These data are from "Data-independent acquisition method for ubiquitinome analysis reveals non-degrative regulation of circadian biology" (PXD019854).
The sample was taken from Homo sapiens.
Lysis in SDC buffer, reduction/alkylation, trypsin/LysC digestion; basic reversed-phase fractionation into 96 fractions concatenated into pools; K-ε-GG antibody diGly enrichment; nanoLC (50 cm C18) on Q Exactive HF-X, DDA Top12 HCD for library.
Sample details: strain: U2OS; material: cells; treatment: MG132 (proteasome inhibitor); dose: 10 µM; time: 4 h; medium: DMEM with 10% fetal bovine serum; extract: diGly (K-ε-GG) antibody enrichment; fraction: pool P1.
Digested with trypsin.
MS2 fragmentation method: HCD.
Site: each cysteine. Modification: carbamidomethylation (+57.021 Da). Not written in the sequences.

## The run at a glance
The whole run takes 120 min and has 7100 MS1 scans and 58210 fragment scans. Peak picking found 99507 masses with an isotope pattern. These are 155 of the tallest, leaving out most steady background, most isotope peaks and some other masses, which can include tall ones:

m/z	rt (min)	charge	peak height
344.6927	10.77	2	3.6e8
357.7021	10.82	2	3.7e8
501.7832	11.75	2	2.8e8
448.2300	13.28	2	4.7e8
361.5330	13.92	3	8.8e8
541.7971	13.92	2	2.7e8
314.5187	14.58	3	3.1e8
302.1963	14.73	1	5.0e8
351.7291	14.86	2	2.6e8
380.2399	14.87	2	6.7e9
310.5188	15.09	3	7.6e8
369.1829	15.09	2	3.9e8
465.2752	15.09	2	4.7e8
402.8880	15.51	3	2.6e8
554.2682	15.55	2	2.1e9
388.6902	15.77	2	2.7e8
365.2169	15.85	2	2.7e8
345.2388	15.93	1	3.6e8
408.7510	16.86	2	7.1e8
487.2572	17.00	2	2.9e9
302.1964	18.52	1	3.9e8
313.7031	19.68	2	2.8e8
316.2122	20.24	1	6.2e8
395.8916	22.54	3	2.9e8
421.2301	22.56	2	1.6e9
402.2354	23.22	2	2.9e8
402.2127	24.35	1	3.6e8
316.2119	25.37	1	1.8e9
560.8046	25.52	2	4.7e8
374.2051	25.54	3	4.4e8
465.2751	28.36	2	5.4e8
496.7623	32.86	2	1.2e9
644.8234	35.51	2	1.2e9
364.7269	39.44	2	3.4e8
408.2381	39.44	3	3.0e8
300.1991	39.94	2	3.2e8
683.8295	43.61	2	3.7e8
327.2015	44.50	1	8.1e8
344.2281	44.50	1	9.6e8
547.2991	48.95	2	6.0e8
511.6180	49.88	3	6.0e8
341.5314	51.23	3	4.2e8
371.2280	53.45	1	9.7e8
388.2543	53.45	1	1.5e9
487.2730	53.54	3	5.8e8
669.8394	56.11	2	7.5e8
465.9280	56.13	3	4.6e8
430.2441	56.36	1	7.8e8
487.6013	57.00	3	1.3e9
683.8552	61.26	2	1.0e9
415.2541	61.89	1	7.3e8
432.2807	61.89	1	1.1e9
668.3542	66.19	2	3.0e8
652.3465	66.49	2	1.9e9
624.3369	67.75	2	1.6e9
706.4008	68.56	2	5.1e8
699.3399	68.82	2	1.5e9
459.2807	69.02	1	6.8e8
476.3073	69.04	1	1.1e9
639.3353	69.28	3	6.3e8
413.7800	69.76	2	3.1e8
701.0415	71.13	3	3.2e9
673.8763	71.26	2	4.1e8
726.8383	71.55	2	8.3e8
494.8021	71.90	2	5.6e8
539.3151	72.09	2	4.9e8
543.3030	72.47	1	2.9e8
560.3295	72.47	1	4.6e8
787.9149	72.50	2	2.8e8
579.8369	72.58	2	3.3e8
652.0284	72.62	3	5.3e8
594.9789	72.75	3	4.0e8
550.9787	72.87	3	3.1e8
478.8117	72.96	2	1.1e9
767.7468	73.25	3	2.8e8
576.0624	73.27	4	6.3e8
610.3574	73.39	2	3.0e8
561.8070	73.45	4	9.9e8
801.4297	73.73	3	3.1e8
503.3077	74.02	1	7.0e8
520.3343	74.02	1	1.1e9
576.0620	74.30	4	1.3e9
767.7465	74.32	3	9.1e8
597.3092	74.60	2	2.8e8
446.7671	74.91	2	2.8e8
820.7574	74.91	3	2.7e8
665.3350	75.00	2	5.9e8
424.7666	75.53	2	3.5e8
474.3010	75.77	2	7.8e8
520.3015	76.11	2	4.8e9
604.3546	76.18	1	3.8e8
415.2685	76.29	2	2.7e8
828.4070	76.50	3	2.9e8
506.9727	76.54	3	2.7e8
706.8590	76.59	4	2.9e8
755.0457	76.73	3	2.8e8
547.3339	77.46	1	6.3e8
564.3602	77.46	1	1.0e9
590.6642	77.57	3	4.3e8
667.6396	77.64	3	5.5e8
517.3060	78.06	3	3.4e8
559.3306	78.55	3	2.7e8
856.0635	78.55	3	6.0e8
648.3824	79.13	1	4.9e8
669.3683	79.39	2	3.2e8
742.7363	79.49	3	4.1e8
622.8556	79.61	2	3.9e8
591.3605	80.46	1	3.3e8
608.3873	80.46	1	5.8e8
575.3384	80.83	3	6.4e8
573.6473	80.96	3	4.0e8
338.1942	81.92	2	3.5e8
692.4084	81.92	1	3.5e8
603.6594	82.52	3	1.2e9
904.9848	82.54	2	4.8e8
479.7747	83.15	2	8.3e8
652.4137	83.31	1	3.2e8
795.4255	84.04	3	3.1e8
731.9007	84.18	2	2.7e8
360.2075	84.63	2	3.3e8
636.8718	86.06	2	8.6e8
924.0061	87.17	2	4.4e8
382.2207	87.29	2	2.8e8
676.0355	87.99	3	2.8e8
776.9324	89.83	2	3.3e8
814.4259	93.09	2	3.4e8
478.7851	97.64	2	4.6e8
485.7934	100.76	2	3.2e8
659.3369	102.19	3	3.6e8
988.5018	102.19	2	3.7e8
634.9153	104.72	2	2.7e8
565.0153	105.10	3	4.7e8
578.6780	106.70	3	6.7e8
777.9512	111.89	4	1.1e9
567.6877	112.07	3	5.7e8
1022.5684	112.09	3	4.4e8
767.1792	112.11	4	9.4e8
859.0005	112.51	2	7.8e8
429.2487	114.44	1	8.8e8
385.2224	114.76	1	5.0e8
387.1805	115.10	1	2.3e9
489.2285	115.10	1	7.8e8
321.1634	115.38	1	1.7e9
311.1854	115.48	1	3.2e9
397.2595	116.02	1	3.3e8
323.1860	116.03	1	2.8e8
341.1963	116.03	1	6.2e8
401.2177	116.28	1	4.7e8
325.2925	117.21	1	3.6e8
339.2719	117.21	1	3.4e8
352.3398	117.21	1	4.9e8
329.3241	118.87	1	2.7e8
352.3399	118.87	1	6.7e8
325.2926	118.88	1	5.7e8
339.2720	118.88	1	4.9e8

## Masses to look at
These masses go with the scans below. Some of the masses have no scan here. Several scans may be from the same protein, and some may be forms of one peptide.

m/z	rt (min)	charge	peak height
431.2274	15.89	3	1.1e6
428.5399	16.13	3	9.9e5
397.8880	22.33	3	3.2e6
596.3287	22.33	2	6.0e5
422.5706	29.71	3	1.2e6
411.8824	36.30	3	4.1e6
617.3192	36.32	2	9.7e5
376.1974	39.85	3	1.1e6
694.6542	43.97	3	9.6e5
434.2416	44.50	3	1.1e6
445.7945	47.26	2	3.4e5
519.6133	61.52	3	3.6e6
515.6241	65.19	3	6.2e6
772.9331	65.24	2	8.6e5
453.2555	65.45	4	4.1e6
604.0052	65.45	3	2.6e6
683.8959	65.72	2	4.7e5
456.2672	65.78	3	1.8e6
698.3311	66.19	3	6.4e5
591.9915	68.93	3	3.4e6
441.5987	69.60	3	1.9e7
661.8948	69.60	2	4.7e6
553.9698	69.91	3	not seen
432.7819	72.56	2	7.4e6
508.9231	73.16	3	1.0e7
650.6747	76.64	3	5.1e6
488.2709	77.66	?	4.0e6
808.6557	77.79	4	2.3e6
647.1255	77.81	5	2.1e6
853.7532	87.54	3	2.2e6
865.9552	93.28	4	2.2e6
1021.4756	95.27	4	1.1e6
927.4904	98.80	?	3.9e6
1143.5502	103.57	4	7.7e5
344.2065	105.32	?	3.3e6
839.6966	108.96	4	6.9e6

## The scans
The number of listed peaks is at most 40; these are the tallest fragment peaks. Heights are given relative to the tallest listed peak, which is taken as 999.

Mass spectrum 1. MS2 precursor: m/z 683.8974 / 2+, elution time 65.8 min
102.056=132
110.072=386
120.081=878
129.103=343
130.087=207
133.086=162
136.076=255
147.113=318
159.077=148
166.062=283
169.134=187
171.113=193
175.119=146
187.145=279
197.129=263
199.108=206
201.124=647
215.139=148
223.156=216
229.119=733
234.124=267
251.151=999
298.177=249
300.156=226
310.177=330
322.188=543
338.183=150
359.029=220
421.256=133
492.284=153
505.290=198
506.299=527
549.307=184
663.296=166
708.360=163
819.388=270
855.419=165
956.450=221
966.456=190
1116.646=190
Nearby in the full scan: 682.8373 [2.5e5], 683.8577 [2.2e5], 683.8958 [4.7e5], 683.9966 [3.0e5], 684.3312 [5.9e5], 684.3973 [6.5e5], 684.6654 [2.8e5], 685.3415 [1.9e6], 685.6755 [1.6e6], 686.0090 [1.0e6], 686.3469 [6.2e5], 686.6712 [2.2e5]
What each peak is: 147.113 -> y1 +K, 492.284 -> y4 +PTF, 549.307 -> y5 +G, 1116.646 -> y11, 251.151 -> b2 +LH, 322.188 -> b3 +A, 421.256 -> b4 +V, 129.103 -> y1-H2O, 130.087 -> y1-NH3, 223.156 -> a2, 110.072 -> imm. H, 120.081 -> imm. F
Best candidate: LHAVVQGLGPTFK
Confidence in the match: 99%
From: BBSome complex member BBS1 (BBS1, Q8NFJ9)

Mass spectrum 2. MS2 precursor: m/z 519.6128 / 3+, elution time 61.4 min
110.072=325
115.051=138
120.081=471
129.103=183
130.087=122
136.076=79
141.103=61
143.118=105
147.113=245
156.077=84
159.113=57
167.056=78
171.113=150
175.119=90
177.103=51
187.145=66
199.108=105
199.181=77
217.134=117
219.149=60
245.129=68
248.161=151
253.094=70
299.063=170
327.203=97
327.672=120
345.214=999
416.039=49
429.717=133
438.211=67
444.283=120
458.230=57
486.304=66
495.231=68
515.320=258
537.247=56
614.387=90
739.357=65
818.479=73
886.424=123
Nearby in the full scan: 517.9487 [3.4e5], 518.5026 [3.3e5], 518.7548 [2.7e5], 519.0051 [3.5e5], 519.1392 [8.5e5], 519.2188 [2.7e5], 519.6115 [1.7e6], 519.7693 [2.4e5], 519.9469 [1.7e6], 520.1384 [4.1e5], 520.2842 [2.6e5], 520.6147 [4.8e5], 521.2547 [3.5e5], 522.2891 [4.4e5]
What each peak is: 147.113 -> y1 +K, 248.161 -> y2 +T, 345.214 -> y3 +P, 444.283 -> y4 +V, 515.320 -> y5 +A, 614.387 -> y6 +V, 818.479 -> y8 +GF, 495.231 -> b3 +K[GG]DH, 739.357 -> b5 +PF, 129.103 -> y1-H2O, 130.087 -> y1-NH3, 327.203 -> y3-H2O, 143.118 -> internal VA-CO, 171.113 -> internal VA, 199.108 -> internal PT, 217.134 -> internal PF-CO, 245.129 -> internal PF, 253.094 -> internal DH, 110.072 -> imm. H, 120.081 -> imm. F
Best candidate: K[GG]DHPFGFVAVPTK
Confidence in the match: 99%
From: SUMO-conjugating enzyme UBC9 (UBE2I, P63279)

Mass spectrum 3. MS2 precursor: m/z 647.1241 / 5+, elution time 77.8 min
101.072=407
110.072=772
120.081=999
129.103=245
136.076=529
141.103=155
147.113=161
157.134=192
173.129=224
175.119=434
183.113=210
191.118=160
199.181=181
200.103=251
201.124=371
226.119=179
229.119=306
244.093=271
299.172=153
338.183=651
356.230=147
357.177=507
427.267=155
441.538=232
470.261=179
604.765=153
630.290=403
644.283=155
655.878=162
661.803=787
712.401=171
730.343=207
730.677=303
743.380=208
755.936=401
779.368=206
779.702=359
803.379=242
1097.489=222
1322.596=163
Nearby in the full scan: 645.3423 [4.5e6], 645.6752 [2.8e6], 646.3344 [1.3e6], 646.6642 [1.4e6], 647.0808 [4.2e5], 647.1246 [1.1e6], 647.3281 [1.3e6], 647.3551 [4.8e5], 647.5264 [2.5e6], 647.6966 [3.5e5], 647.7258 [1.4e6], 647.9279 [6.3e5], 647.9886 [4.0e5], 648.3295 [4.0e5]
What each peak is: 175.119 -> y1 +R, 338.183 -> y2 +Y, 630.290 -> y4 +YE, 743.380 -> y5 +I, 1097.489 -> y8 +GCH, 1322.596 -> y10 +PQ, 661.803 -> y10 2+, 441.538 -> y10 3+, 730.343 -> y18 3+, 779.368 -> y19 3+ +F, 229.119 -> b2 +LD, 357.177 -> b3 +Q, 470.261 -> b4 +L, 712.401 -> b5 +K[GG], 604.765 -> y9-NH3 2+, 201.124 -> a2, 226.119 -> internal PQ, 244.093 -> internal DQ, 356.230 -> internal LK[GG], 427.267 -> internal K[GG]LA, 101.072 -> imm. Q, 110.072 -> imm. H, 120.081 -> imm. F, 136.076 -> imm. Y, 730.677 -> y18 3+ iso1, 779.702 -> y19 3+ iso1
Best candidate: LDQLK[GG]LAFTLDHETGLPQGCHIYEYR
Confidence in the match: 90%
From: DIS3-like exonuclease 2 (DIS3L2, Q8IYB7)

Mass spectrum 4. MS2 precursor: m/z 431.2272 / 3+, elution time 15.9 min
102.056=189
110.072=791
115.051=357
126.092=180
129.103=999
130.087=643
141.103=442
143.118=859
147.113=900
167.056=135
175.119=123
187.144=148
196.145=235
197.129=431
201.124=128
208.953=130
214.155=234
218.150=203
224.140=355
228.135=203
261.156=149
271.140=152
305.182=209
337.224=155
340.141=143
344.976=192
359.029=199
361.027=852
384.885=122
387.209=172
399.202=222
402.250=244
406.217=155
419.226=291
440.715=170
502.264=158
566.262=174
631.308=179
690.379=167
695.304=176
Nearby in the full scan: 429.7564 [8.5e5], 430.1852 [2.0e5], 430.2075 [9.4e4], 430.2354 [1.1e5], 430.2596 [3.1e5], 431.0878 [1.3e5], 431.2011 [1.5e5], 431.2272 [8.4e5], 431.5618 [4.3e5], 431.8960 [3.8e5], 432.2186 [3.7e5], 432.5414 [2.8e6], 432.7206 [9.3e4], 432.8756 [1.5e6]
What each peak is: 147.113 -> y1 +K, 218.150 -> y2 +A, 305.182 -> y3 +S, 419.226 -> y4 +N, 566.262 -> y5 +M[Oxidation], 695.304 -> y6 +E, 129.103 -> y1-H2O, 130.087 -> y1-NH3, 201.124 -> y2-NH3, 502.264 -> y5-CH4SO, 631.308 -> y6-CH4SO, 224.140 -> b2-H2O, 337.224 -> b3-H2O, 214.155 -> a2, 102.056 -> imm. E
Best candidate: QLIK[GG]EM[Oxidation]NSAK
Confidence in the match: 99%
From: Tyrosine-protein kinase Fer (FER, P16591)

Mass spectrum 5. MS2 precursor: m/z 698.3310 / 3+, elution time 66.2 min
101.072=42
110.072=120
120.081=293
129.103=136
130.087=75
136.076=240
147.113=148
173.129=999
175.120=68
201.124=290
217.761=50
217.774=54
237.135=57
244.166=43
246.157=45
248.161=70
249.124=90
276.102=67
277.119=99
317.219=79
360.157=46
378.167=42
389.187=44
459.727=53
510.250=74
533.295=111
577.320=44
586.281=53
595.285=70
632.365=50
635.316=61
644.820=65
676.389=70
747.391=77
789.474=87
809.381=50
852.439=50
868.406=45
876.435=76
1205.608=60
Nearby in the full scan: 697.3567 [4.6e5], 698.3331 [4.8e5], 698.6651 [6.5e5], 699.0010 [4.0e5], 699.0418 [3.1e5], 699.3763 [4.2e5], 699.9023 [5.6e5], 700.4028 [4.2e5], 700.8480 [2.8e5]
What each peak is: 147.113 -> y1 +K, 317.219 -> y3 +GL, 533.295 -> y5 +SE, 632.365 -> y6 +V, 747.391 -> y7 +D, 876.435 -> y8 +E, 1205.608 -> y10 +SK[GG], 201.124 -> b2 +SI, 129.103 -> y1-H2O, 130.087 -> y1-NH3, 173.129 -> a2, 249.124 -> internal FE-CO, 277.119 -> internal FE, 360.157 -> internal FET-H2O, 378.167 -> internal FET, 120.081 -> imm. F, 136.076 -> imm. Y
Best candidate: SIFETYM[Oxidation]SK[GG]EDVSEGLK
Confidence in the match: 99%
From: DIS3-like exonuclease 2 (DIS3L2, Q8IYB7)

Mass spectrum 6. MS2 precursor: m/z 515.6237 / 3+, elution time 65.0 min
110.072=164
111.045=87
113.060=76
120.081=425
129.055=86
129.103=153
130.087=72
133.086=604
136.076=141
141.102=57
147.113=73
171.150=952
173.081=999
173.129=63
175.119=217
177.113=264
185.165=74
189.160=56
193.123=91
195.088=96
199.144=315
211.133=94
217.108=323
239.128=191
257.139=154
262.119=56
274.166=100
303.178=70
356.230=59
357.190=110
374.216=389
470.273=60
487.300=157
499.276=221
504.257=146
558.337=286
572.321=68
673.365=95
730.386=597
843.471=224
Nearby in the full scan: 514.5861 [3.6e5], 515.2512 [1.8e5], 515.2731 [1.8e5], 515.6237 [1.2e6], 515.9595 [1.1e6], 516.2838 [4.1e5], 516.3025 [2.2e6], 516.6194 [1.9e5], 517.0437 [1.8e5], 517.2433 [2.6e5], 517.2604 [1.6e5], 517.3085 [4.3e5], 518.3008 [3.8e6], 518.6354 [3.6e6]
What each peak is: 175.119 -> y1 +R, 303.178 -> y2 +Q, 374.216 -> y3 +A, 487.300 -> y4 +I, 558.337 -> y5 +A, 673.365 -> y6 +D, 730.386 -> y7 +G, 843.471 -> y8 +I, 199.144 -> b2 +VV, 357.190 -> y3-NH3, 470.273 -> y4-NH3, 171.150 -> a2, 262.119 -> internal FN, 356.230 -> internal K[GG]I, 504.257 -> internal FNK[GG], 120.081 -> imm. F
Best candidate: VVFNK[GG]IGDAIAQR
Confidence in the match: 99%
From: Phospholipase D1 (PLD1, Q13393)

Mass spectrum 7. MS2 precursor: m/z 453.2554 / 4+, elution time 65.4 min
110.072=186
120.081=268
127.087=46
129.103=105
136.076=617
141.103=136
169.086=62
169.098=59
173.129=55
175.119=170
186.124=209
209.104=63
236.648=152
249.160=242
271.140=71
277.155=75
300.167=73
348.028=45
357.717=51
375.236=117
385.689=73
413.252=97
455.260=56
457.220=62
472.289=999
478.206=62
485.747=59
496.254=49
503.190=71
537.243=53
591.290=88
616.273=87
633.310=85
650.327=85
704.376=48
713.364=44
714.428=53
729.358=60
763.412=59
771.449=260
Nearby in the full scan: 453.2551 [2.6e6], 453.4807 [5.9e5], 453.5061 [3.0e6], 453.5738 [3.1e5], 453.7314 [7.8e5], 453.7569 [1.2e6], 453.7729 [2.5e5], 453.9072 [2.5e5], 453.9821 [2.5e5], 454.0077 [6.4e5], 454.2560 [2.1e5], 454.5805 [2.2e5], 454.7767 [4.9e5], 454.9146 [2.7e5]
What each peak is: 175.119 -> y1 +R, 375.236 -> y3 +SL, 472.289 -> y4 +P, 236.648 -> y4 2+, 714.428 -> y5 +K[GG], 357.717 -> y5 2+, 771.449 -> y6 +G, 537.243 -> b5, 650.327 -> b6 +I, 763.412 -> b7 +I, 455.260 -> y4-NH3, 186.124 -> a2, 249.160 -> internal IY-CO, 277.155 -> internal IY, 300.167 -> internal GK[GG], 413.252 -> internal IGK[GG], 110.072 -> imm. H, 136.076 -> imm. Y
Best candidate: NVEHGIIYIGK[GG]PSLR
Confidence in the match: 99%
From: Calcium uptake protein 2, mitochondrial (MICU2, Q8IYU8)

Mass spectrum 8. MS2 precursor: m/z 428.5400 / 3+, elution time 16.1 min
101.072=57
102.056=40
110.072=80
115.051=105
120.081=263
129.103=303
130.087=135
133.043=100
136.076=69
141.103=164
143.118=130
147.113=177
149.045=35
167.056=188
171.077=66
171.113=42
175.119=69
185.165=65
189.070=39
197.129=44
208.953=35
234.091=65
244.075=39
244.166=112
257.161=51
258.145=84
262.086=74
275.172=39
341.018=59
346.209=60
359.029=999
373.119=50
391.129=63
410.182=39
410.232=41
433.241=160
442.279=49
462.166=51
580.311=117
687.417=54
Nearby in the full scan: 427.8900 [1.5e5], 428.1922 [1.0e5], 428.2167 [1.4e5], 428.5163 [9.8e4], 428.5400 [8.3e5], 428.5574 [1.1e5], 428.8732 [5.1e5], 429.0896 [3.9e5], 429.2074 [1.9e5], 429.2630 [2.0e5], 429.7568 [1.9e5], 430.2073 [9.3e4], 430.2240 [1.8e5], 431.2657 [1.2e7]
What each peak is: 147.113 -> y1 +K, 275.172 -> y2 +Q, 346.209 -> y3 +A, 433.241 -> y4 +S, 580.311 -> y5 +F, 262.086 -> b2 +CT, 391.129 -> b3 +E, 462.166 -> b4 +A, 129.103 -> y1-H2O, 130.087 -> y1-NH3, 257.161 -> y2-H2O, 258.145 -> y2-NH3, 244.075 -> b2-H2O, 373.119 -> b3-H2O, 133.043 -> a1, 234.091 -> a2, 101.072 -> imm. Q, 102.056 -> imm. E, 120.081 -> imm. F
Best candidate: CTEAK[GG]FSAQK
Confidence in the match: 99%
From: Tyrosine-protein kinase Fer (FER, P16591)

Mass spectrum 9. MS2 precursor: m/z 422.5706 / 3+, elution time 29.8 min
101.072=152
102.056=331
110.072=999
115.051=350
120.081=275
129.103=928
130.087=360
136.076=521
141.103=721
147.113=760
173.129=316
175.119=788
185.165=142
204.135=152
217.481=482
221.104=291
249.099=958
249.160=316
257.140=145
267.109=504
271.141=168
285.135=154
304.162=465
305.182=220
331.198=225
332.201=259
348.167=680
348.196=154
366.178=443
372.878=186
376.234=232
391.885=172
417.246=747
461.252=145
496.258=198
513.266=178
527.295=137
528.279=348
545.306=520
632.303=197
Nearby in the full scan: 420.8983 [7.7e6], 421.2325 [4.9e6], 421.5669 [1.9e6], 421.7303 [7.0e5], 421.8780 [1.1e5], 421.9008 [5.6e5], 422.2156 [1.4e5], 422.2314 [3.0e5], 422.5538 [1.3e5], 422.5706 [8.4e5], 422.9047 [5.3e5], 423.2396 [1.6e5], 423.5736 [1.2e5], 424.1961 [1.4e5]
What each peak is: 175.119 -> y1 +R, 304.162 -> y2 +E, 417.246 -> y3 +L, 545.306 -> y4 +Q, 267.109 -> b2 +EH, 366.178 -> b3 +V, 527.295 -> y4-H2O, 528.279 -> y4-NH3, 249.099 -> b2-H2O, 348.167 -> b3-H2O, 461.252 -> b4-H2O, 102.056 -> a1, 101.072 -> imm. Q, 110.072 -> imm. H
Best candidate: EHVLK[GG]QLER
Confidence in the match: 99%
From: DDB1- and CUL4-associated factor 15 (DCAF15, Q66K64)

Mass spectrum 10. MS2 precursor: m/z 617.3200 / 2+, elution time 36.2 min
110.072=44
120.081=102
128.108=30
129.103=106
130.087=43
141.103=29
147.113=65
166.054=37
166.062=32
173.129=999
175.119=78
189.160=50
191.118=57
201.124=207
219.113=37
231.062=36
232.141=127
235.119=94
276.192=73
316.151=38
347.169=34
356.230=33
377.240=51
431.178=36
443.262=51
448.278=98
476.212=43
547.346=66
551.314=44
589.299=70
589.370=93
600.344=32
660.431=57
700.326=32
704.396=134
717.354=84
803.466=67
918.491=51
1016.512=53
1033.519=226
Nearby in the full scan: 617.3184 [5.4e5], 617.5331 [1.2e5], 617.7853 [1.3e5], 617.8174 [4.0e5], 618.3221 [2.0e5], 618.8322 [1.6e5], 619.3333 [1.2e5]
What each peak is: 147.113 -> y1 +K, 589.370 -> y4 +SK[GG]L, 704.396 -> y5 +D, 803.466 -> y6 +V, 918.491 -> y7 +D, 1033.519 -> y8 +D, 201.124 -> b2 +SI, 316.151 -> b3 +D, 431.178 -> b4 +D, 129.103 -> y1-H2O, 130.087 -> y1-NH3, 173.129 -> a2, 231.062 -> internal DD, 356.230 -> internal K[GG]L, 443.262 -> internal SK[GG]L
Best candidate: SIDDVDSK[GG]LK
Confidence in the match: 99%
From: Phospholipase D1 (PLD1, Q13393)

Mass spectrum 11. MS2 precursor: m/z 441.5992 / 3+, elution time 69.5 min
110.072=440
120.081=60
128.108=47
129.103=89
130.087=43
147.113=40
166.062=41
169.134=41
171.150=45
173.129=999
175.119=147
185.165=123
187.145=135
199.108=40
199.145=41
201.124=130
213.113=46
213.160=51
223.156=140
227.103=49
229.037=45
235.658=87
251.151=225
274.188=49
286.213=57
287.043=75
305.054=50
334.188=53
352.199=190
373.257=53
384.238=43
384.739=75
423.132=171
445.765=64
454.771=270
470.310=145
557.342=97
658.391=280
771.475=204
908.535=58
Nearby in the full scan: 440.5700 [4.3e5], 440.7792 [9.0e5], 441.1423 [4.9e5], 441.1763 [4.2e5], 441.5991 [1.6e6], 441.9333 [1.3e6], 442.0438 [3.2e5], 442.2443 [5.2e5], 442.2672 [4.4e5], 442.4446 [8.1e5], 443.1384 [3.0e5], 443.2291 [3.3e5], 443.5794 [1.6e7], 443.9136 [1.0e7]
What each peak is: 175.119 -> y1 +R, 274.188 -> y2 +V, 373.257 -> y3 +V, 470.310 -> y4 +P, 235.658 -> y4 2+, 557.342 -> y5 +S, 658.391 -> y6 +T, 771.475 -> y7 +L, 908.535 -> y8 +H, 454.771 -> y8 2+, 201.124 -> b2 +SL, 445.765 -> y8-H2O 2+, 173.129 -> a2, 171.150 -> internal VV-CO, 199.145 -> internal VV, 223.156 -> internal IH-CO, 251.151 -> internal IH, 334.188 -> internal TIH-H2O, 352.199 -> internal TIH, 110.072 -> imm. H
Best candidate: SLTIHLTSPVVR
Confidence in the match: 99%
From: Interleukin enhancer-binding factor 3 (ILF3, Q12906)

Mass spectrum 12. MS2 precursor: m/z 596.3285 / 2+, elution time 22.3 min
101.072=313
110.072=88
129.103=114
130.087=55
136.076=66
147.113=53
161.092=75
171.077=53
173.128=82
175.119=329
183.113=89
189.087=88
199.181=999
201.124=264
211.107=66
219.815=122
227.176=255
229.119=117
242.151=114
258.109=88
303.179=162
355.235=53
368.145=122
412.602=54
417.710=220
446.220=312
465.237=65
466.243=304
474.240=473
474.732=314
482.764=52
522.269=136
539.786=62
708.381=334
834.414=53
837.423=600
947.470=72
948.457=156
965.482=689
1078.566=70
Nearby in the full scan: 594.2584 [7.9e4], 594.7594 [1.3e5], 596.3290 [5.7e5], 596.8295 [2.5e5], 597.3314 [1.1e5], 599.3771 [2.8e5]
What each peak is: 175.119 -> y1 +R, 303.179 -> y2 +Q, 466.243 -> y3 +Y, 708.381 -> y4 +K[GG], 837.423 -> y5 +E, 965.482 -> y6 +Q, 1078.566 -> y7 +L, 539.786 -> y7 2+, 227.176 -> b2 +LL, 355.235 -> b3 +Q, 947.470 -> y6-H2O, 948.457 -> y6-NH3, 474.240 -> y6-H2O 2+, 474.732 -> y6-NH3 2+, 199.181 -> a2, 242.151 -> internal LQ, 258.109 -> internal QE, 101.072 -> imm. Q, 136.076 -> imm. Y
Best candidate: LLQEK[GG]YQR
Confidence in the match: 99%
From: LIM domain only protein 7 (LMO7, Q8WWI1)

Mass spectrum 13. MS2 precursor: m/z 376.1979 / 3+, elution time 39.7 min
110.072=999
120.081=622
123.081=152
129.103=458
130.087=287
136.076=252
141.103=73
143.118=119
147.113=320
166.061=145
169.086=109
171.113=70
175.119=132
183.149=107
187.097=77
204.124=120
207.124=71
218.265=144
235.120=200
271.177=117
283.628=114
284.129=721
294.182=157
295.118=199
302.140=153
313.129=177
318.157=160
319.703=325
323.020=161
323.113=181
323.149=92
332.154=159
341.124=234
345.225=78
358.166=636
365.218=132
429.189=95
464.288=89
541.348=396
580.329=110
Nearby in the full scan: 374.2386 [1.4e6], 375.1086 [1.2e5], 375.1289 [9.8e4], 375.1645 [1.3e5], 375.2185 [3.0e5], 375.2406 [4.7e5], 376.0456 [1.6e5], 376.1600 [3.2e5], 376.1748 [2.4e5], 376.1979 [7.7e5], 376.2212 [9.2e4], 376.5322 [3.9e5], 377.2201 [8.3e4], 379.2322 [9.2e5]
What each peak is: 147.113 -> y1 +K, 294.182 -> y2 +F, 365.218 -> y3 +A, 464.288 -> y4 +V, 235.120 -> b2 +PH, 332.154 -> b6 2+, 129.103 -> y1-H2O, 130.087 -> y1-NH3, 323.149 -> b6-H2O 2+, 207.124 -> a2, 429.189 -> internal HSGF, 110.072 -> imm. H, 120.081 -> imm. F
Best candidate: PHSGFHVAFK
Confidence in the match: 99%
From: Calcium uptake protein 2, mitochondrial (MICU2, Q8IYU8)

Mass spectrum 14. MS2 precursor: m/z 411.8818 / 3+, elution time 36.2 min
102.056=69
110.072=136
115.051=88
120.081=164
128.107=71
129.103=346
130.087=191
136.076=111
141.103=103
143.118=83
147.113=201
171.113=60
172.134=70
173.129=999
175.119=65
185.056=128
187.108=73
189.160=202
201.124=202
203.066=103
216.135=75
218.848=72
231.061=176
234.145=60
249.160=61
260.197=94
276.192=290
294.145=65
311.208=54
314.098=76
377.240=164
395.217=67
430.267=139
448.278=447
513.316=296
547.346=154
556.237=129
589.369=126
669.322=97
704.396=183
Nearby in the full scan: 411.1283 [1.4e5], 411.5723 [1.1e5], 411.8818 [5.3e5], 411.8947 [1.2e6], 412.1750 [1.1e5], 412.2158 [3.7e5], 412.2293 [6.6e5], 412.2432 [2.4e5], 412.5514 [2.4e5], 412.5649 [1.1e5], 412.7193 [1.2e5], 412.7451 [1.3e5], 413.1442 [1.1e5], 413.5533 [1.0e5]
Same neutral mass as scan 10, at another charge and at about the same time. Shared peaks include scan 10's b2, y1, y4 and y5.
What each peak is: 147.113 -> y1 +K, 260.197 -> y2 +L, 589.369 -> y4 +SK[GG], 704.396 -> y5 +D, 201.124 -> b2 +SI, 129.103 -> y1-H2O, 130.087 -> y1-NH3, 173.129 -> a2
Best candidate: SIDDVDSK[GG]LK
Confidence in the match: 99%
From: Phospholipase D1 (PLD1, Q13393)

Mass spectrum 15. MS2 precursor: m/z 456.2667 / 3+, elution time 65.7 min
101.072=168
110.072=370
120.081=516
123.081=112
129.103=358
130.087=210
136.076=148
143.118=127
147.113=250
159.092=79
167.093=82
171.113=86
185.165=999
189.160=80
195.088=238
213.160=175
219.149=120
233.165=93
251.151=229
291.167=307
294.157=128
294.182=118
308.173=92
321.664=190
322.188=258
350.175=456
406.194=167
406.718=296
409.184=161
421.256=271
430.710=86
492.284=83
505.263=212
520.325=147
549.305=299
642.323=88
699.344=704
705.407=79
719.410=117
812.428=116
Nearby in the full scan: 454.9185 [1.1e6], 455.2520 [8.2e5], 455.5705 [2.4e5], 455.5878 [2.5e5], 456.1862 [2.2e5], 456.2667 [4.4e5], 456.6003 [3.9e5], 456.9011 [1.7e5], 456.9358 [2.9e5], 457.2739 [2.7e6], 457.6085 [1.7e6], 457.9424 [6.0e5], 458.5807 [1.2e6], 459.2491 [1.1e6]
The same neutral mass as scan 1, in a different charge state and at about the same time. Shared peaks include that scan's b2, b3, b4, y1, y4 and y5.
What each peak is: 147.113 -> y1 +K, 294.182 -> y2 +F, 492.284 -> y4 +PT, 549.305 -> y5 +G, 719.410 -> y7 +GL, 251.151 -> b2 +LH, 322.188 -> b3 +A, 421.256 -> b4 +V, 520.325 -> b5 +V, 705.407 -> b7 +QG, 129.103 -> y1-H2O, 130.087 -> y1-NH3, 308.173 -> internal HAV, 101.072 -> imm. Q, 110.072 -> imm. H, 120.081 -> imm. F
Best candidate: LHAVVQGLGPTFK
Confidence in the match: 99%
From: BBSome complex member BBS1 (BBS1, Q8NFJ9)

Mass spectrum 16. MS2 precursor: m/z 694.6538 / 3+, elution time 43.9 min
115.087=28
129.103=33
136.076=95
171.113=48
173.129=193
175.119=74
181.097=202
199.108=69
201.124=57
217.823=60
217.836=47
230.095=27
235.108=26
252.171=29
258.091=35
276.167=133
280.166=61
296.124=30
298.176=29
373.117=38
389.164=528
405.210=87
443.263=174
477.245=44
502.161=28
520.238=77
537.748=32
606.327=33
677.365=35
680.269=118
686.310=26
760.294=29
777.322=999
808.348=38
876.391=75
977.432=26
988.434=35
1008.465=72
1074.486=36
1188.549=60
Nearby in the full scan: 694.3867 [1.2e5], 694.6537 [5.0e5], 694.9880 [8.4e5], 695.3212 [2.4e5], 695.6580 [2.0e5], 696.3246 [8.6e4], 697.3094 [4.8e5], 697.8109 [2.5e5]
What each peak is: 175.119 -> y1 +R, 276.167 -> y2 +T, 405.210 -> y3 +E, 520.238 -> y4 +N[Deamidated], 680.269 -> y5 +C, 777.322 -> y6 +P, 389.164 -> y6 2+, 876.391 -> y7 +V, 977.432 -> y8 +T, 1074.486 -> y9 +P, 537.748 -> y9 2+, 201.124 -> b2 +SL, 443.263 -> b3 +K[GG], 606.327 -> b4 +Y, 677.365 -> b5 +A, 1008.465 -> b8 +ESD, 760.294 -> y6-NH3, 1188.549 -> b10-H2O, 173.129 -> a2, 171.113 -> internal PT-CO, 181.097 -> internal PT-H2O, 199.108 -> internal PT, 230.095 -> internal PC-CO, 235.108 -> internal YA, 258.091 -> internal PC, 280.166 -> internal PTV-H2O, 298.176 -> internal PTV, 373.117 -> internal PCN[Deamidated], 477.245 -> internal K[GG]YA, 502.161 -> internal PCN[Deamidated]E, 136.076 -> imm. Y
Best candidate: SLK[GG]YAESDPTVPCN[Deamidated]ETR
Confidence in the match: 90%
From: Membrane-bound transcription factor site-1 protease (MBTPS1, Q14703)

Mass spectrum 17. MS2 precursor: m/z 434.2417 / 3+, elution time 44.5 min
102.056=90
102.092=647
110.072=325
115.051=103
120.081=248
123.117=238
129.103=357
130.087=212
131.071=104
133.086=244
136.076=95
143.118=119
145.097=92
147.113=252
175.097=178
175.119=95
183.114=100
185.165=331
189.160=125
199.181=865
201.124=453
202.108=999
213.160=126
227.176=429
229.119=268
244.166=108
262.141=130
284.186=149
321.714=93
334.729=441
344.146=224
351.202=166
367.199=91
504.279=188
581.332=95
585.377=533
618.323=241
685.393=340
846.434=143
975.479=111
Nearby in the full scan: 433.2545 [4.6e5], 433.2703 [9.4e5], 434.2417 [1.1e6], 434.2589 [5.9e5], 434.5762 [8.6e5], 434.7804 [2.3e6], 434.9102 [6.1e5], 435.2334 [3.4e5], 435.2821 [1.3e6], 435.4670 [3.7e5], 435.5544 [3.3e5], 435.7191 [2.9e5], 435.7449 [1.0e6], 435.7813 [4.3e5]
What each peak is: 147.113 -> y1 +K, 262.141 -> y2 +D, 504.279 -> y3 +K[GG], 618.323 -> y4 +N, 846.434 -> y6 +DI, 975.479 -> y7 +E, 227.176 -> b2 +LL, 129.103 -> y1-H2O, 130.087 -> y1-NH3, 199.181 -> a2, 344.146 -> internal VED, 102.056 -> imm. E
Best candidate: LLVEDINK[GG]DK
Confidence in the match: 99%
From: Zinc transporter ZIP10 (SLC39A10, Q9ULF5)

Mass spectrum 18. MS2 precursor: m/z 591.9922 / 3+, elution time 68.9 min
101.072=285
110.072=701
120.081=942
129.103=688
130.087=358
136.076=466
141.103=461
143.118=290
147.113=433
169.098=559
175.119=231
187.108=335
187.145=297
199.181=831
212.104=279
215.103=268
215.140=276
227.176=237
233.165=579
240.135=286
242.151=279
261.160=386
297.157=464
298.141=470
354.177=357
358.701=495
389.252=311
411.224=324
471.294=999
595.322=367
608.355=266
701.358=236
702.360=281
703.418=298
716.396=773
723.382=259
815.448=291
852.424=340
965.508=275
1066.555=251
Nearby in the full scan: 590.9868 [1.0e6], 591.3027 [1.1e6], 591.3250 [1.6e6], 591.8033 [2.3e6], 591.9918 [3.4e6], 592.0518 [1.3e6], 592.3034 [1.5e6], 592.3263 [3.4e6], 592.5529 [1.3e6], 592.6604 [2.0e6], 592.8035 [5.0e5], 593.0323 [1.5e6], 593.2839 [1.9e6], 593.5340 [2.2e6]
What each peak is: 147.113 -> y1 +K, 471.294 -> y4 +PNI, 608.355 -> y5 +H, 723.382 -> y6 +D, 852.424 -> y7 +E, 965.508 -> y8 +L, 1066.555 -> y9 +T, 354.177 -> b2 +[Gln->pyro-Glu]-QK[GG], 595.322 -> b5 +AGL, 129.103 -> y1-H2O, 130.087 -> y1-NH3, 242.151 -> internal AGL, 101.072 -> imm. Q, 110.072 -> imm. H
Best candidate: [Gln->pyro-Glu]-QK[GG]AGLLTLEDHPNIK
Confidence in the match: 90%
From: Membrane-bound transcription factor site-1 protease (MBTPS1, Q14703)

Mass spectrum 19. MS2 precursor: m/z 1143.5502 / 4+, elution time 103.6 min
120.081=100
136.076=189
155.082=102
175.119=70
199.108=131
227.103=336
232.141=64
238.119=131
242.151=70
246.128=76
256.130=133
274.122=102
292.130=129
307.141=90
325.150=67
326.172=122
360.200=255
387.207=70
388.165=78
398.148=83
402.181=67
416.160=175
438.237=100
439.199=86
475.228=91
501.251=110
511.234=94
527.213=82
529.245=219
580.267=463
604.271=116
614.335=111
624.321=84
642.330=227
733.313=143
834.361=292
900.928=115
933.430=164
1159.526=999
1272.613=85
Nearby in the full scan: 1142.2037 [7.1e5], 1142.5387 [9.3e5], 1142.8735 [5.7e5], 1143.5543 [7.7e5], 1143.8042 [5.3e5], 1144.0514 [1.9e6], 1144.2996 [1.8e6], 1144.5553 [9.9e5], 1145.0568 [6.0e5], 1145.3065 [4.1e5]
What each peak is: 175.119 -> y1 +R, 232.141 -> y2 +G, 360.200 -> y3 +Q, 475.228 -> y4 +D, 238.119 -> y4 2+, 604.271 -> y5 +E, 733.313 -> y6 +E, 834.361 -> y7 +T, 933.430 -> y8 +V, 1159.526 -> y10 +PE, 580.267 -> y10 2+, 1272.613 -> y11 +L, 527.213 -> b5-H2O, 155.082 -> internal PG, 199.108 -> internal PE-CO, 227.103 -> internal PE, 242.151 -> internal LQ, 246.128 -> internal CL-CO, 256.130 -> internal PGT, 274.122 -> internal CL, 292.130 -> internal QY, 326.172 -> internal PEV, 387.207 -> internal CLL, 402.181 -> internal LQC, 416.160 -> internal PGTC, 439.199 -> internal YQF, 529.245 -> internal PGTCL, 642.330 -> internal PGTCLL, 120.081 -> imm. F, 136.076 -> imm. Y
Best candidate: EEANTIAK[GG]SDLLQCLQYQFYQIPGTCLLPEVTEEDQGR
Confidence in the match: 90%
From: Carboxy-terminal domain RNA polymerase II polypeptide A small phosphatase 2 (CTDSP2, O14595)

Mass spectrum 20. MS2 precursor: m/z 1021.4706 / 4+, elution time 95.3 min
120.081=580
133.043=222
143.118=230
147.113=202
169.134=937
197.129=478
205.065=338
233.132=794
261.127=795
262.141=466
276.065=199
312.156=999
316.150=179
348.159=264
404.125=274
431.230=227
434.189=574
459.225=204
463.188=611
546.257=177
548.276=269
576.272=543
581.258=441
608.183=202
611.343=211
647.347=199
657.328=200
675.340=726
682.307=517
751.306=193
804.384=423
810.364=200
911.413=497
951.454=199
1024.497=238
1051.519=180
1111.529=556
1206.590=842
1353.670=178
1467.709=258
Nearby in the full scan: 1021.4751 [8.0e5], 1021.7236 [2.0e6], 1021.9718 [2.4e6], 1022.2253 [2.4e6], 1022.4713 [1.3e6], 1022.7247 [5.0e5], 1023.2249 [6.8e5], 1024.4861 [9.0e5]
What each peak is: 147.113 -> y1 +K, 262.141 -> y2 +D, 434.189 -> y4 +GD, 581.258 -> y5 +F, 682.307 -> y6 +T, 810.364 -> y7 +Q, 911.413 -> y8 +T, 1024.497 -> y9 +L, 1111.529 -> y10 +S, 1353.670 -> y11 +K[GG], 1467.709 -> y12 +N, 1206.590 -> y22 2+, 261.127 -> b2 +M[Oxidation]L, 348.159 -> b3 +S, 463.188 -> b4 +D, 576.272 -> b5 +L, 675.340 -> b6 +V, 804.384 -> b7 +E, 951.454 -> b8 +F, 197.129 -> b2-CH4SO, 611.343 -> b6-CH4SO, 657.328 -> b6-H2O, 233.132 -> a2, 548.276 -> a5, 647.347 -> a6, 205.065 -> internal M[Oxidation]G, 276.065 -> internal CD, 312.156 -> internal PVD, 316.150 -> internal LSD, 404.125 -> internal CDQ, 459.225 -> internal PVDF, 546.257 -> internal PVDFS, 120.081 -> imm. F, 133.043 -> imm. C(cam)
Best candidate: M[Oxidation]LSDLVEFCDQM[Oxidation]GLPVDFSSAGALNK[GG]SLTQTFGDDK
Confidence in the match: 99%
From: DIS3-like exonuclease 2 (DIS3L2, Q8IYB7)

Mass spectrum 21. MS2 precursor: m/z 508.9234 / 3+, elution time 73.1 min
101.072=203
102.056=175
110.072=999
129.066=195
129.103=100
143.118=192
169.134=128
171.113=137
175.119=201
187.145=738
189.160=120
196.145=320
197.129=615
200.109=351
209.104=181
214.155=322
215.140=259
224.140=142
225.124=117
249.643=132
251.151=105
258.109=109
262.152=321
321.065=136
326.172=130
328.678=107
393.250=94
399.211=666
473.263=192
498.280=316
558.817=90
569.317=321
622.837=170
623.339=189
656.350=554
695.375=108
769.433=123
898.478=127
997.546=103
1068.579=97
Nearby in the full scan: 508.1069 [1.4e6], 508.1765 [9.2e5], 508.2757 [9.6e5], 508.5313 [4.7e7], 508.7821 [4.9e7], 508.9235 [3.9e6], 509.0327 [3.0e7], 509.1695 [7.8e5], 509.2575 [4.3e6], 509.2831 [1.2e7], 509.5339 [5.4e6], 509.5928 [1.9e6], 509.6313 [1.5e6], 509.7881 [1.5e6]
What each peak is: nothing assigned
Best candidate: not identified
Some peaks fit a peptide that may have been co-isolated: QLTLEQLHAVEISAVHSR [z=4] - 175.119 -> y1, 262.152 -> y2, 399.211 -> y3, 498.280 -> y4, 569.317 -> y5, 656.350 -> y6, 769.433 -> y7, 898.478 -> y8, 997.546 -> y9, 1068.579 -> y10

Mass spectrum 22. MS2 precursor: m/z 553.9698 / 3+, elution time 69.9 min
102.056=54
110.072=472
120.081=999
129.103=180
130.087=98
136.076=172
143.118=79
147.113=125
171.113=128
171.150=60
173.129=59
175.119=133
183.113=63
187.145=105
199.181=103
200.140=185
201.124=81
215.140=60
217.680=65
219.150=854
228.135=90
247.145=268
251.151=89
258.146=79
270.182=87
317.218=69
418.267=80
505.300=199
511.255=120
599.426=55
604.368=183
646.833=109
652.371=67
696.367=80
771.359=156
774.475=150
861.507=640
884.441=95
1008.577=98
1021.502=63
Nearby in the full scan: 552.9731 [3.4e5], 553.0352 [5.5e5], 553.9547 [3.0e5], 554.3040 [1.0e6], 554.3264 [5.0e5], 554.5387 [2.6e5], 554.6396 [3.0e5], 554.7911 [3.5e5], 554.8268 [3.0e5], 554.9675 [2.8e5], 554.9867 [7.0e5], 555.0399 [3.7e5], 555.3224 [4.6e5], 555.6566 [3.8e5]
What each peak is: nothing assigned
Best candidate: not identified

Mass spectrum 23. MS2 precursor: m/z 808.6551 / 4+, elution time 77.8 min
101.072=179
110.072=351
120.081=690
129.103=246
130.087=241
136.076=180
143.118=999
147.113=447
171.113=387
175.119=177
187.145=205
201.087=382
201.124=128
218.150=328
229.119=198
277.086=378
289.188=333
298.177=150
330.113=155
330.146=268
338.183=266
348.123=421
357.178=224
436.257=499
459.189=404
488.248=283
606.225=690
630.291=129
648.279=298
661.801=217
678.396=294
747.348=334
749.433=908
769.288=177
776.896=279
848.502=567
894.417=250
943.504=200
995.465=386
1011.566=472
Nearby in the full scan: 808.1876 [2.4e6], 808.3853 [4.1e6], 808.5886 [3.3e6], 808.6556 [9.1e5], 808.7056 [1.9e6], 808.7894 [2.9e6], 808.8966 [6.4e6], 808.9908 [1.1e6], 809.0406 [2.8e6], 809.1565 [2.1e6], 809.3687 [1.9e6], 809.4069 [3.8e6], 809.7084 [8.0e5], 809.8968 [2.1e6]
The same neutral mass as scan 3, at another charge and at about the same time. The peaks in common include that scan's b2, b3, y1, y2, y4 and y10 2+.
What each peak is: 175.119 -> y1 +R, 338.183 -> y2 +Y, 630.291 -> y4 +YE, 661.801 -> y10 2+, 229.119 -> b2 +LD, 357.178 -> b3 +Q, 201.124 -> a2, 101.072 -> imm. Q, 110.072 -> imm. H, 120.081 -> imm. F, 136.076 -> imm. Y
Best candidate: LDQLK[GG]LAFTLDHETGLPQGCHIYEYR
Confidence in the match: 60%
From: DIS3-like exonuclease 2 (DIS3L2, Q8IYB7), if the peptide is right

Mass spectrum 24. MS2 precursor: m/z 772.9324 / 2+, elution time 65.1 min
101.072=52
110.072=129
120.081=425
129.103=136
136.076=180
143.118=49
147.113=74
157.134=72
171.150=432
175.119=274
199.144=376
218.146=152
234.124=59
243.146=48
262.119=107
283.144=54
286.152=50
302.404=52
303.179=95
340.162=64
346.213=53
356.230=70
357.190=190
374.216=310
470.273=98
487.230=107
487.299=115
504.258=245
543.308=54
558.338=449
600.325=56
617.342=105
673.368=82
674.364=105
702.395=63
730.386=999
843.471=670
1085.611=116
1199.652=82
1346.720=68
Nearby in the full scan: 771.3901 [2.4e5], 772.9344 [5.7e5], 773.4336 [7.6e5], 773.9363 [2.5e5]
The same neutral mass as scan 6, at another charge and at about the same time. Recurring here: that scan's y1, y2, y3, y4, y5, y6, y7 and y8.
What each peak is: 175.119 -> y1 +R, 303.179 -> y2 +Q, 374.216 -> y3 +A, 487.299 -> y4 +I, 558.338 -> y5 +A, 673.368 -> y6 +D, 730.386 -> y7 +G, 843.471 -> y8 +I, 1085.611 -> y9 +K[GG], 543.308 -> y9 2+, 1199.652 -> y10 +N, 600.325 -> y10 2+, 1346.720 -> y11 +F, 199.144 -> b2 +VV, 346.213 -> b3 +F, 702.395 -> b5 +NK[GG], 286.152 -> y2-NH3, 357.190 -> y3-NH3, 470.273 -> y4-NH3, 171.150 -> a2, 234.124 -> internal FN-CO, 262.119 -> internal FN, 356.230 -> internal K[GG]I, 504.258 -> internal FNK[GG], 617.342 -> internal FNK[GG]I, 101.072 -> imm. Q, 120.081 -> imm. F
Best candidate: VVFNK[GG]IGDAIAQR
Confidence in the match: 99%
From: Phospholipase D1 (PLD1, Q13393)

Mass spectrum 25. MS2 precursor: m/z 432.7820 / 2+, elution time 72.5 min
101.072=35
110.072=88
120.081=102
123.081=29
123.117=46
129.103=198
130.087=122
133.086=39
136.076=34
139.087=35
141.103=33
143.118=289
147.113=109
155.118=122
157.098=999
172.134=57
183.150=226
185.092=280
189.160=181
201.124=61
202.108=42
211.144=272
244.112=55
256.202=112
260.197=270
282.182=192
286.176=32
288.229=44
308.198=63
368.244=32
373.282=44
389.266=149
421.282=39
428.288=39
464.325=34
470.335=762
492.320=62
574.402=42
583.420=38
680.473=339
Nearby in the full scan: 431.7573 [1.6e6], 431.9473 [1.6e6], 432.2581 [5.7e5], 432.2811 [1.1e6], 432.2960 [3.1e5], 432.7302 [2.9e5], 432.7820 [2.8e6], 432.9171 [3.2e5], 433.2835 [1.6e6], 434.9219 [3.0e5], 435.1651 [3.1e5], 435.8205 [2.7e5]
What each peak is: nothing assigned
Best candidate: no peptide assigned

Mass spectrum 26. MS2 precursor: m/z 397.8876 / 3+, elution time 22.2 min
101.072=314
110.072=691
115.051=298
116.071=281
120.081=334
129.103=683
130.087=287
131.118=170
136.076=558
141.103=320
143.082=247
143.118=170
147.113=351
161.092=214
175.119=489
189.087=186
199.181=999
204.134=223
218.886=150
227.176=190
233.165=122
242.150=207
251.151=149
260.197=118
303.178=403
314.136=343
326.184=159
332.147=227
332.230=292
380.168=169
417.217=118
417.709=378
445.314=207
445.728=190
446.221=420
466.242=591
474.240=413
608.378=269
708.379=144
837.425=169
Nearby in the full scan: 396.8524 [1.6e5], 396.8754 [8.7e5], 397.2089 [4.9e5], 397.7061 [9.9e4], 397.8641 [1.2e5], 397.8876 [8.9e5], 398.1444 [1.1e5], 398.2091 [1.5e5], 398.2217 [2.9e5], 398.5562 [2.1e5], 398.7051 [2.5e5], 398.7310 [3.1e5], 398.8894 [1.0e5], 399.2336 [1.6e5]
Same neutral mass as scan 12, in a different charge state and at about the same time. Shared peaks include scan 12's b2, y1, y2, y3, y4 and y5.
What each peak is: 175.119 -> y1 +R, 303.178 -> y2 +Q, 466.242 -> y3 +Y, 708.379 -> y4 +K[GG], 837.425 -> y5 +E, 227.176 -> b2 +LL, 474.240 -> y6-H2O 2+, 199.181 -> a2, 101.072 -> imm. Q, 136.076 -> imm. Y
Best candidate: LLQEK[GG]YQR
Confidence in the match: 99%
From: LIM domain only protein 7 (LMO7, Q8WWI1)

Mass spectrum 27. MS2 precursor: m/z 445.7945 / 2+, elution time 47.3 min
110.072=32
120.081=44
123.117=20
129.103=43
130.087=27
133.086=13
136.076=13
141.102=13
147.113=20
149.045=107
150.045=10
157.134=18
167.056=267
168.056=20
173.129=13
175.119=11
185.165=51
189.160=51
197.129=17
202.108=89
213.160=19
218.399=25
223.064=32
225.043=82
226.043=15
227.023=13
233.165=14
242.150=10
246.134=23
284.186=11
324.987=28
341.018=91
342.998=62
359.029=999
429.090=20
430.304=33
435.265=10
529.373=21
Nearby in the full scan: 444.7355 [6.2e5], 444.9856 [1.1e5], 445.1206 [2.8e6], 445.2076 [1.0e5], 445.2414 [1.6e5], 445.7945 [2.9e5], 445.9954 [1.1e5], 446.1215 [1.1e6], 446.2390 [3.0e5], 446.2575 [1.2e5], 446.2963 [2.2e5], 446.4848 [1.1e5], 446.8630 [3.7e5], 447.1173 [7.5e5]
What each peak is: nothing assigned
Best candidate: no confident match

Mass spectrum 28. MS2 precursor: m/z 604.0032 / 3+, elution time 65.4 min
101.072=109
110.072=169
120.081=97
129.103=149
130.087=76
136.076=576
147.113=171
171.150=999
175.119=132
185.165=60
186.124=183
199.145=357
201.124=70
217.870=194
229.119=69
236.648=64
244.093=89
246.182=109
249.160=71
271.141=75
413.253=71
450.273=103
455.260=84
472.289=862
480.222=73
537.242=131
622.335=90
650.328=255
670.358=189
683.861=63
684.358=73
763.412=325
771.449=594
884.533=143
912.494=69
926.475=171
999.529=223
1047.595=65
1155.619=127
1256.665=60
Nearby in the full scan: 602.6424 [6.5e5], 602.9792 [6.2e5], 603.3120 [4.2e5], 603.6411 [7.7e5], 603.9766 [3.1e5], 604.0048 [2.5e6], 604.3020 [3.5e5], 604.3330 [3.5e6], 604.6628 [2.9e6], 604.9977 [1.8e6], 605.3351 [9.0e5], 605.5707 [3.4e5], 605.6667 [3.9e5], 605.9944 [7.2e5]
The same neutral mass as scan 7, at another charge and at about the same time. Recurring here: scan 7's b5, b6, b7, y1, y4, y4 2+ and y6.
What each peak is: 175.119 -> y1 +R, 472.289 -> y4 +PSL, 236.648 -> y4 2+, 771.449 -> y6 +GK[GG], 884.533 -> y7 +I, 1047.595 -> y8 +Y, 480.222 -> b4, 537.242 -> b5 +G, 650.328 -> b6 +I, 763.412 -> b7 +I, 926.475 -> b8 +Y, 455.260 -> y4-NH3, 186.124 -> a2, 622.335 -> a6, 201.124 -> internal SL, 229.119 -> internal VE, 413.253 -> internal IGK[GG], 110.072 -> imm. H, 136.076 -> imm. Y
Best candidate: NVEHGIIYIGK[GG]PSLR
Confidence in the match: 99%
From: Calcium uptake protein 2, mitochondrial (MICU2, Q8IYU8)

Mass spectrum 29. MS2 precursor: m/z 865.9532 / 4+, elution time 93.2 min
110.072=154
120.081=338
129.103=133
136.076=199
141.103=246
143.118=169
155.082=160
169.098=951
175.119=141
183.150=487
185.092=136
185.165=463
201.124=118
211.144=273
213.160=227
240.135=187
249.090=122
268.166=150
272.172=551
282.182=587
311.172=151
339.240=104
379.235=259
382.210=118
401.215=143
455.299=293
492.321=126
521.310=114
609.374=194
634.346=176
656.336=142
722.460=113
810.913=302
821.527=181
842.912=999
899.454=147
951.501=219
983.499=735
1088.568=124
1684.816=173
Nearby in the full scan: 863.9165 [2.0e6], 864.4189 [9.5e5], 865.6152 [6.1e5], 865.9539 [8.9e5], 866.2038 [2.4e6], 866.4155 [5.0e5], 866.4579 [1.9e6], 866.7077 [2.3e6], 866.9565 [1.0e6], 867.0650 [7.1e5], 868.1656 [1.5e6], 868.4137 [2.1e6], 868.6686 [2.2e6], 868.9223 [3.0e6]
What each peak is: 175.119 -> y1 +R, 272.172 -> y2 +P, 401.215 -> y3 +E, 1684.816 -> y15, 842.912 -> y15 2+, 899.454 -> y16 2+ +L, 983.499 -> y18 2+ +PA, 1088.568 -> y20 2+ +PL, 213.160 -> b2 +VL, 455.299 -> b3 +K[GG], 609.374 -> b5 +GP, 722.460 -> b6 +L, 821.527 -> b7 +V, 810.913 -> y15-CH4SO 2+, 951.501 -> y18-CH4SO 2+, 634.346 -> b11-H2O 2+, 185.165 -> a2, 141.103 -> internal PA-CO, 155.082 -> internal GP, 169.098 -> internal PA, 183.150 -> internal PL-CO, 185.092 -> internal SP, 211.144 -> internal PL, 240.135 -> internal PAA, 249.090 -> internal M[Oxidation]T, 268.166 -> internal GPL, 282.182 -> internal LPA, 311.172 -> internal PAAA, 379.235 -> internal PLPA, 382.210 -> internal PAAAA, 492.321 -> internal PLPAL, 521.310 -> internal PALPAA, 110.072 -> imm. H, 120.081 -> imm. F
Best candidate: VLK[GG]GPLVM[Oxidation]TESPLPALPAAAATFLM[Oxidation]EQHEPR
Confidence in the match: 90%
From: BBSome complex member BBS1 (BBS1, Q8NFJ9)

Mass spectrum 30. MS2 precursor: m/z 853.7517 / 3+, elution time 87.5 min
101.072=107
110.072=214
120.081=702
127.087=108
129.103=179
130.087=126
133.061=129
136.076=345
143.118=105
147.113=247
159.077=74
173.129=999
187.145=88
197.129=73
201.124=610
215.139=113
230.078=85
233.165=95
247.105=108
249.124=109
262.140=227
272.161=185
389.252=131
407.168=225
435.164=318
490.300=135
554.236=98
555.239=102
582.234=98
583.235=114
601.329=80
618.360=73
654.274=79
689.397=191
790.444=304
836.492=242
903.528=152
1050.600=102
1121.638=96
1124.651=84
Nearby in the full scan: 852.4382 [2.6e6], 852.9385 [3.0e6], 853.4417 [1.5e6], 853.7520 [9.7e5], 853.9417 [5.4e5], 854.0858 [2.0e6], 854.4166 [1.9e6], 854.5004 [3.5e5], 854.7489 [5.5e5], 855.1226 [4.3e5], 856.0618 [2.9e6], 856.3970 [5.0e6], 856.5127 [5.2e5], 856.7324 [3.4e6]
What each peak is: 147.113 -> y1 +K, 389.252 -> y2 +K[GG], 490.300 -> y3 +T, 618.360 -> y4 +Q, 689.397 -> y5 +A, 790.444 -> y6 +T, 903.528 -> y7 +L, 1050.600 -> y8 +F, 1121.638 -> y9 +A, 201.124 -> b2 +SI, 272.161 -> b3 +A, 129.103 -> y1-H2O, 130.087 -> y1-NH3, 601.329 -> y4-NH3, 173.129 -> a2, 159.077 -> internal AS, 187.145 -> internal LT-CO, 197.129 -> internal LT-H2O, 215.139 -> internal LT, 101.072 -> imm. Q, 120.081 -> imm. F
Best candidate: SIASADM[Oxidation]DFNQLEAFLTAQTK[GG]K
Confidence in the match: 99%
From: COMM domain-containing protein 1 (COMMD1, Q8N668)

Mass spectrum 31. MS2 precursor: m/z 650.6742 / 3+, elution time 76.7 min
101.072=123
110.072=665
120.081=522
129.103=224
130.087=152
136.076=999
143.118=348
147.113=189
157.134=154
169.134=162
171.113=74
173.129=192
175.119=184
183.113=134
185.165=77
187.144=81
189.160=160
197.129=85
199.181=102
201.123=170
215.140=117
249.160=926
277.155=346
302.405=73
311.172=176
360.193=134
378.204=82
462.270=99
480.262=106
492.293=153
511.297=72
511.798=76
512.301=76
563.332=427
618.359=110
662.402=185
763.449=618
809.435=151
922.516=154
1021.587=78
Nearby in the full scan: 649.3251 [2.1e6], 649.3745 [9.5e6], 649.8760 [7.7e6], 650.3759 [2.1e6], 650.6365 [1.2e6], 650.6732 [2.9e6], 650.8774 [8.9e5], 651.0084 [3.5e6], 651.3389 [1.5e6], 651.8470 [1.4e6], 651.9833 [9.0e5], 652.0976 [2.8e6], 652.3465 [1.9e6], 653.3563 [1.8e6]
What each peak is: 147.113 -> y1 +K, 480.262 -> y3 +FW, 809.435 -> y5 +SK[GG], 922.516 -> y6 +I, 1021.587 -> y7 +V, 511.297 -> y7 2+, 129.103 -> y1-H2O, 130.087 -> y1-NH3, 101.072 -> a1, 120.081 -> imm. F, 511.798 -> y7 2+ iso1, 512.301 -> y7 2+ iso2
Best candidate: QGGITSDQAAVISK[GG]FWK
Confidence in the match: 90%
From: COMM domain-containing protein 1 (COMMD1, Q8N668)

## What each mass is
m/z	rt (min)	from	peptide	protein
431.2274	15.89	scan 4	QLIK[GG]EM[Oxidation]NSAK	FER
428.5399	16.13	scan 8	CTEAK[GG]FSAQK	FER
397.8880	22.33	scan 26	LLQEK[GG]YQR	LMO7
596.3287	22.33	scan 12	LLQEK[GG]YQR	LMO7
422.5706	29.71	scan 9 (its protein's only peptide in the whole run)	EHVLK[GG]QLER	DCAF15 (rests on one peptide)
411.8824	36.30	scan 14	SIDDVDSK[GG]LK	PLD1
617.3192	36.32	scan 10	SIDDVDSK[GG]LK	PLD1
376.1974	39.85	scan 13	PHSGFHVAFK	MICU2
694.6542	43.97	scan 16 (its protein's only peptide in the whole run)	SLK[GG]YAESDPTVPCN[Deamidated]ETR	MBTPS1 (rests on one peptide)
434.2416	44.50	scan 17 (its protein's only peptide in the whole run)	LLVEDINK[GG]DK	SLC39A10 (rests on one peptide)
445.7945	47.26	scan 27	unlabelled	-
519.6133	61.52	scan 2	K[GG]DHPFGFVAVPTK	UBE2I
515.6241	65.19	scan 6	VVFNK[GG]IGDAIAQR	PLD1
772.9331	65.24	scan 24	VVFNK[GG]IGDAIAQR	PLD1
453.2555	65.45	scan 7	NVEHGIIYIGK[GG]PSLR	MICU2
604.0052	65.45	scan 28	NVEHGIIYIGK[GG]PSLR	MICU2
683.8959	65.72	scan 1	LHAVVQGLGPTFK	BBS1
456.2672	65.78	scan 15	LHAVVQGLGPTFK	BBS1
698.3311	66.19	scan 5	SIFETYM[Oxidation]SK[GG]EDVSEGLK	DIS3L2
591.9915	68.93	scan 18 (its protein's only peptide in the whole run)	[Gln->pyro-Glu]-QK[GG]AGLLTLEDHPNIK	MBTPS1 (rests on one peptide)
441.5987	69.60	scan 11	SLTIHLTSPVVR	ILF3
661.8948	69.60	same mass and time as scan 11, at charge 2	SLTIHLTSPVVR	ILF3
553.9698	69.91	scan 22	unlabelled	-
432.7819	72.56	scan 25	unlabelled	-
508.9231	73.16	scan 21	unlabelled	-
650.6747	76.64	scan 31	QGGITSDQAAVISK[GG]FWK	COMMD1
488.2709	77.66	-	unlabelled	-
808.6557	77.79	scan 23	LDQLK[GG]LAFTLDHETGLPQGCHIYEYR (uncertain)	DIS3L2, if the peptide is right
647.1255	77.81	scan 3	LDQLK[GG]LAFTLDHETGLPQGCHIYEYR	DIS3L2
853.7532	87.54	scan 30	SIASADM[Oxidation]DFNQLEAFLTAQTK[GG]K	COMMD1
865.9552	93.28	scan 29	VLK[GG]GPLVM[Oxidation]TESPLPALPAAAATFLM[Oxidation]EQHEPR	BBS1
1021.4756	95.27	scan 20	M[Oxidation]LSDLVEFCDQM[Oxidation]GLPVDFSSAGALNK[GG]SLTQTFGDDK	DIS3L2
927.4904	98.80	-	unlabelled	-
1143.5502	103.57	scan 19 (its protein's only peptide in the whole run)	EEANTIAK[GG]SDLLQCLQYQFYQIPGTCLLPEVTEEDQGR	CTDSP2 (rests on one peptide)
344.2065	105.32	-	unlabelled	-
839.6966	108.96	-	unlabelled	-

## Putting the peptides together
- Scans 1, 15 and 29: 2 peptides of BBSome complex member BBS1 (BBS1, Q8NFJ9). These scans cover residues 70-100 and 488-500 of its 593 residues.
- Scans 3, 5 and 20: 3 peptides of DIS3-like exonuclease 2 (DIS3L2, Q8IYB7). These scans cover residues 48-64, 551-576 and 617-652 of its 885 residues. Scan 23 may belong here too.
- Scans 4 and 8: 2 peptides of Tyrosine-protein kinase Fer (FER, P16591). These scans cover residues 142-151 and 372-381 of its 822 residues.
- Scans 6, 10, 14 and 24: 2 peptides of Phospholipase D1 (PLD1, Q13393). These scans cover residues 540-549 and 792-804 of its 1074 residues.
- Scans 7, 13 and 28: 2 peptides of Calcium uptake protein 2, mitochondrial (MICU2, Q8IYU8). These scans cover residues 72-86 and 173-182 of its 434 residues.
- Scans 16 and 18: 2 peptides of Membrane-bound transcription factor site-1 protease (MBTPS1, Q14703). These scans cover residues 110-124 and 135-151 of its 1052 residues.
- Scans 30 and 31: 2 peptides of COMM domain-containing protein 1 (COMMD1, Q8N668). These scans cover residues 61-99 of its 190 residues.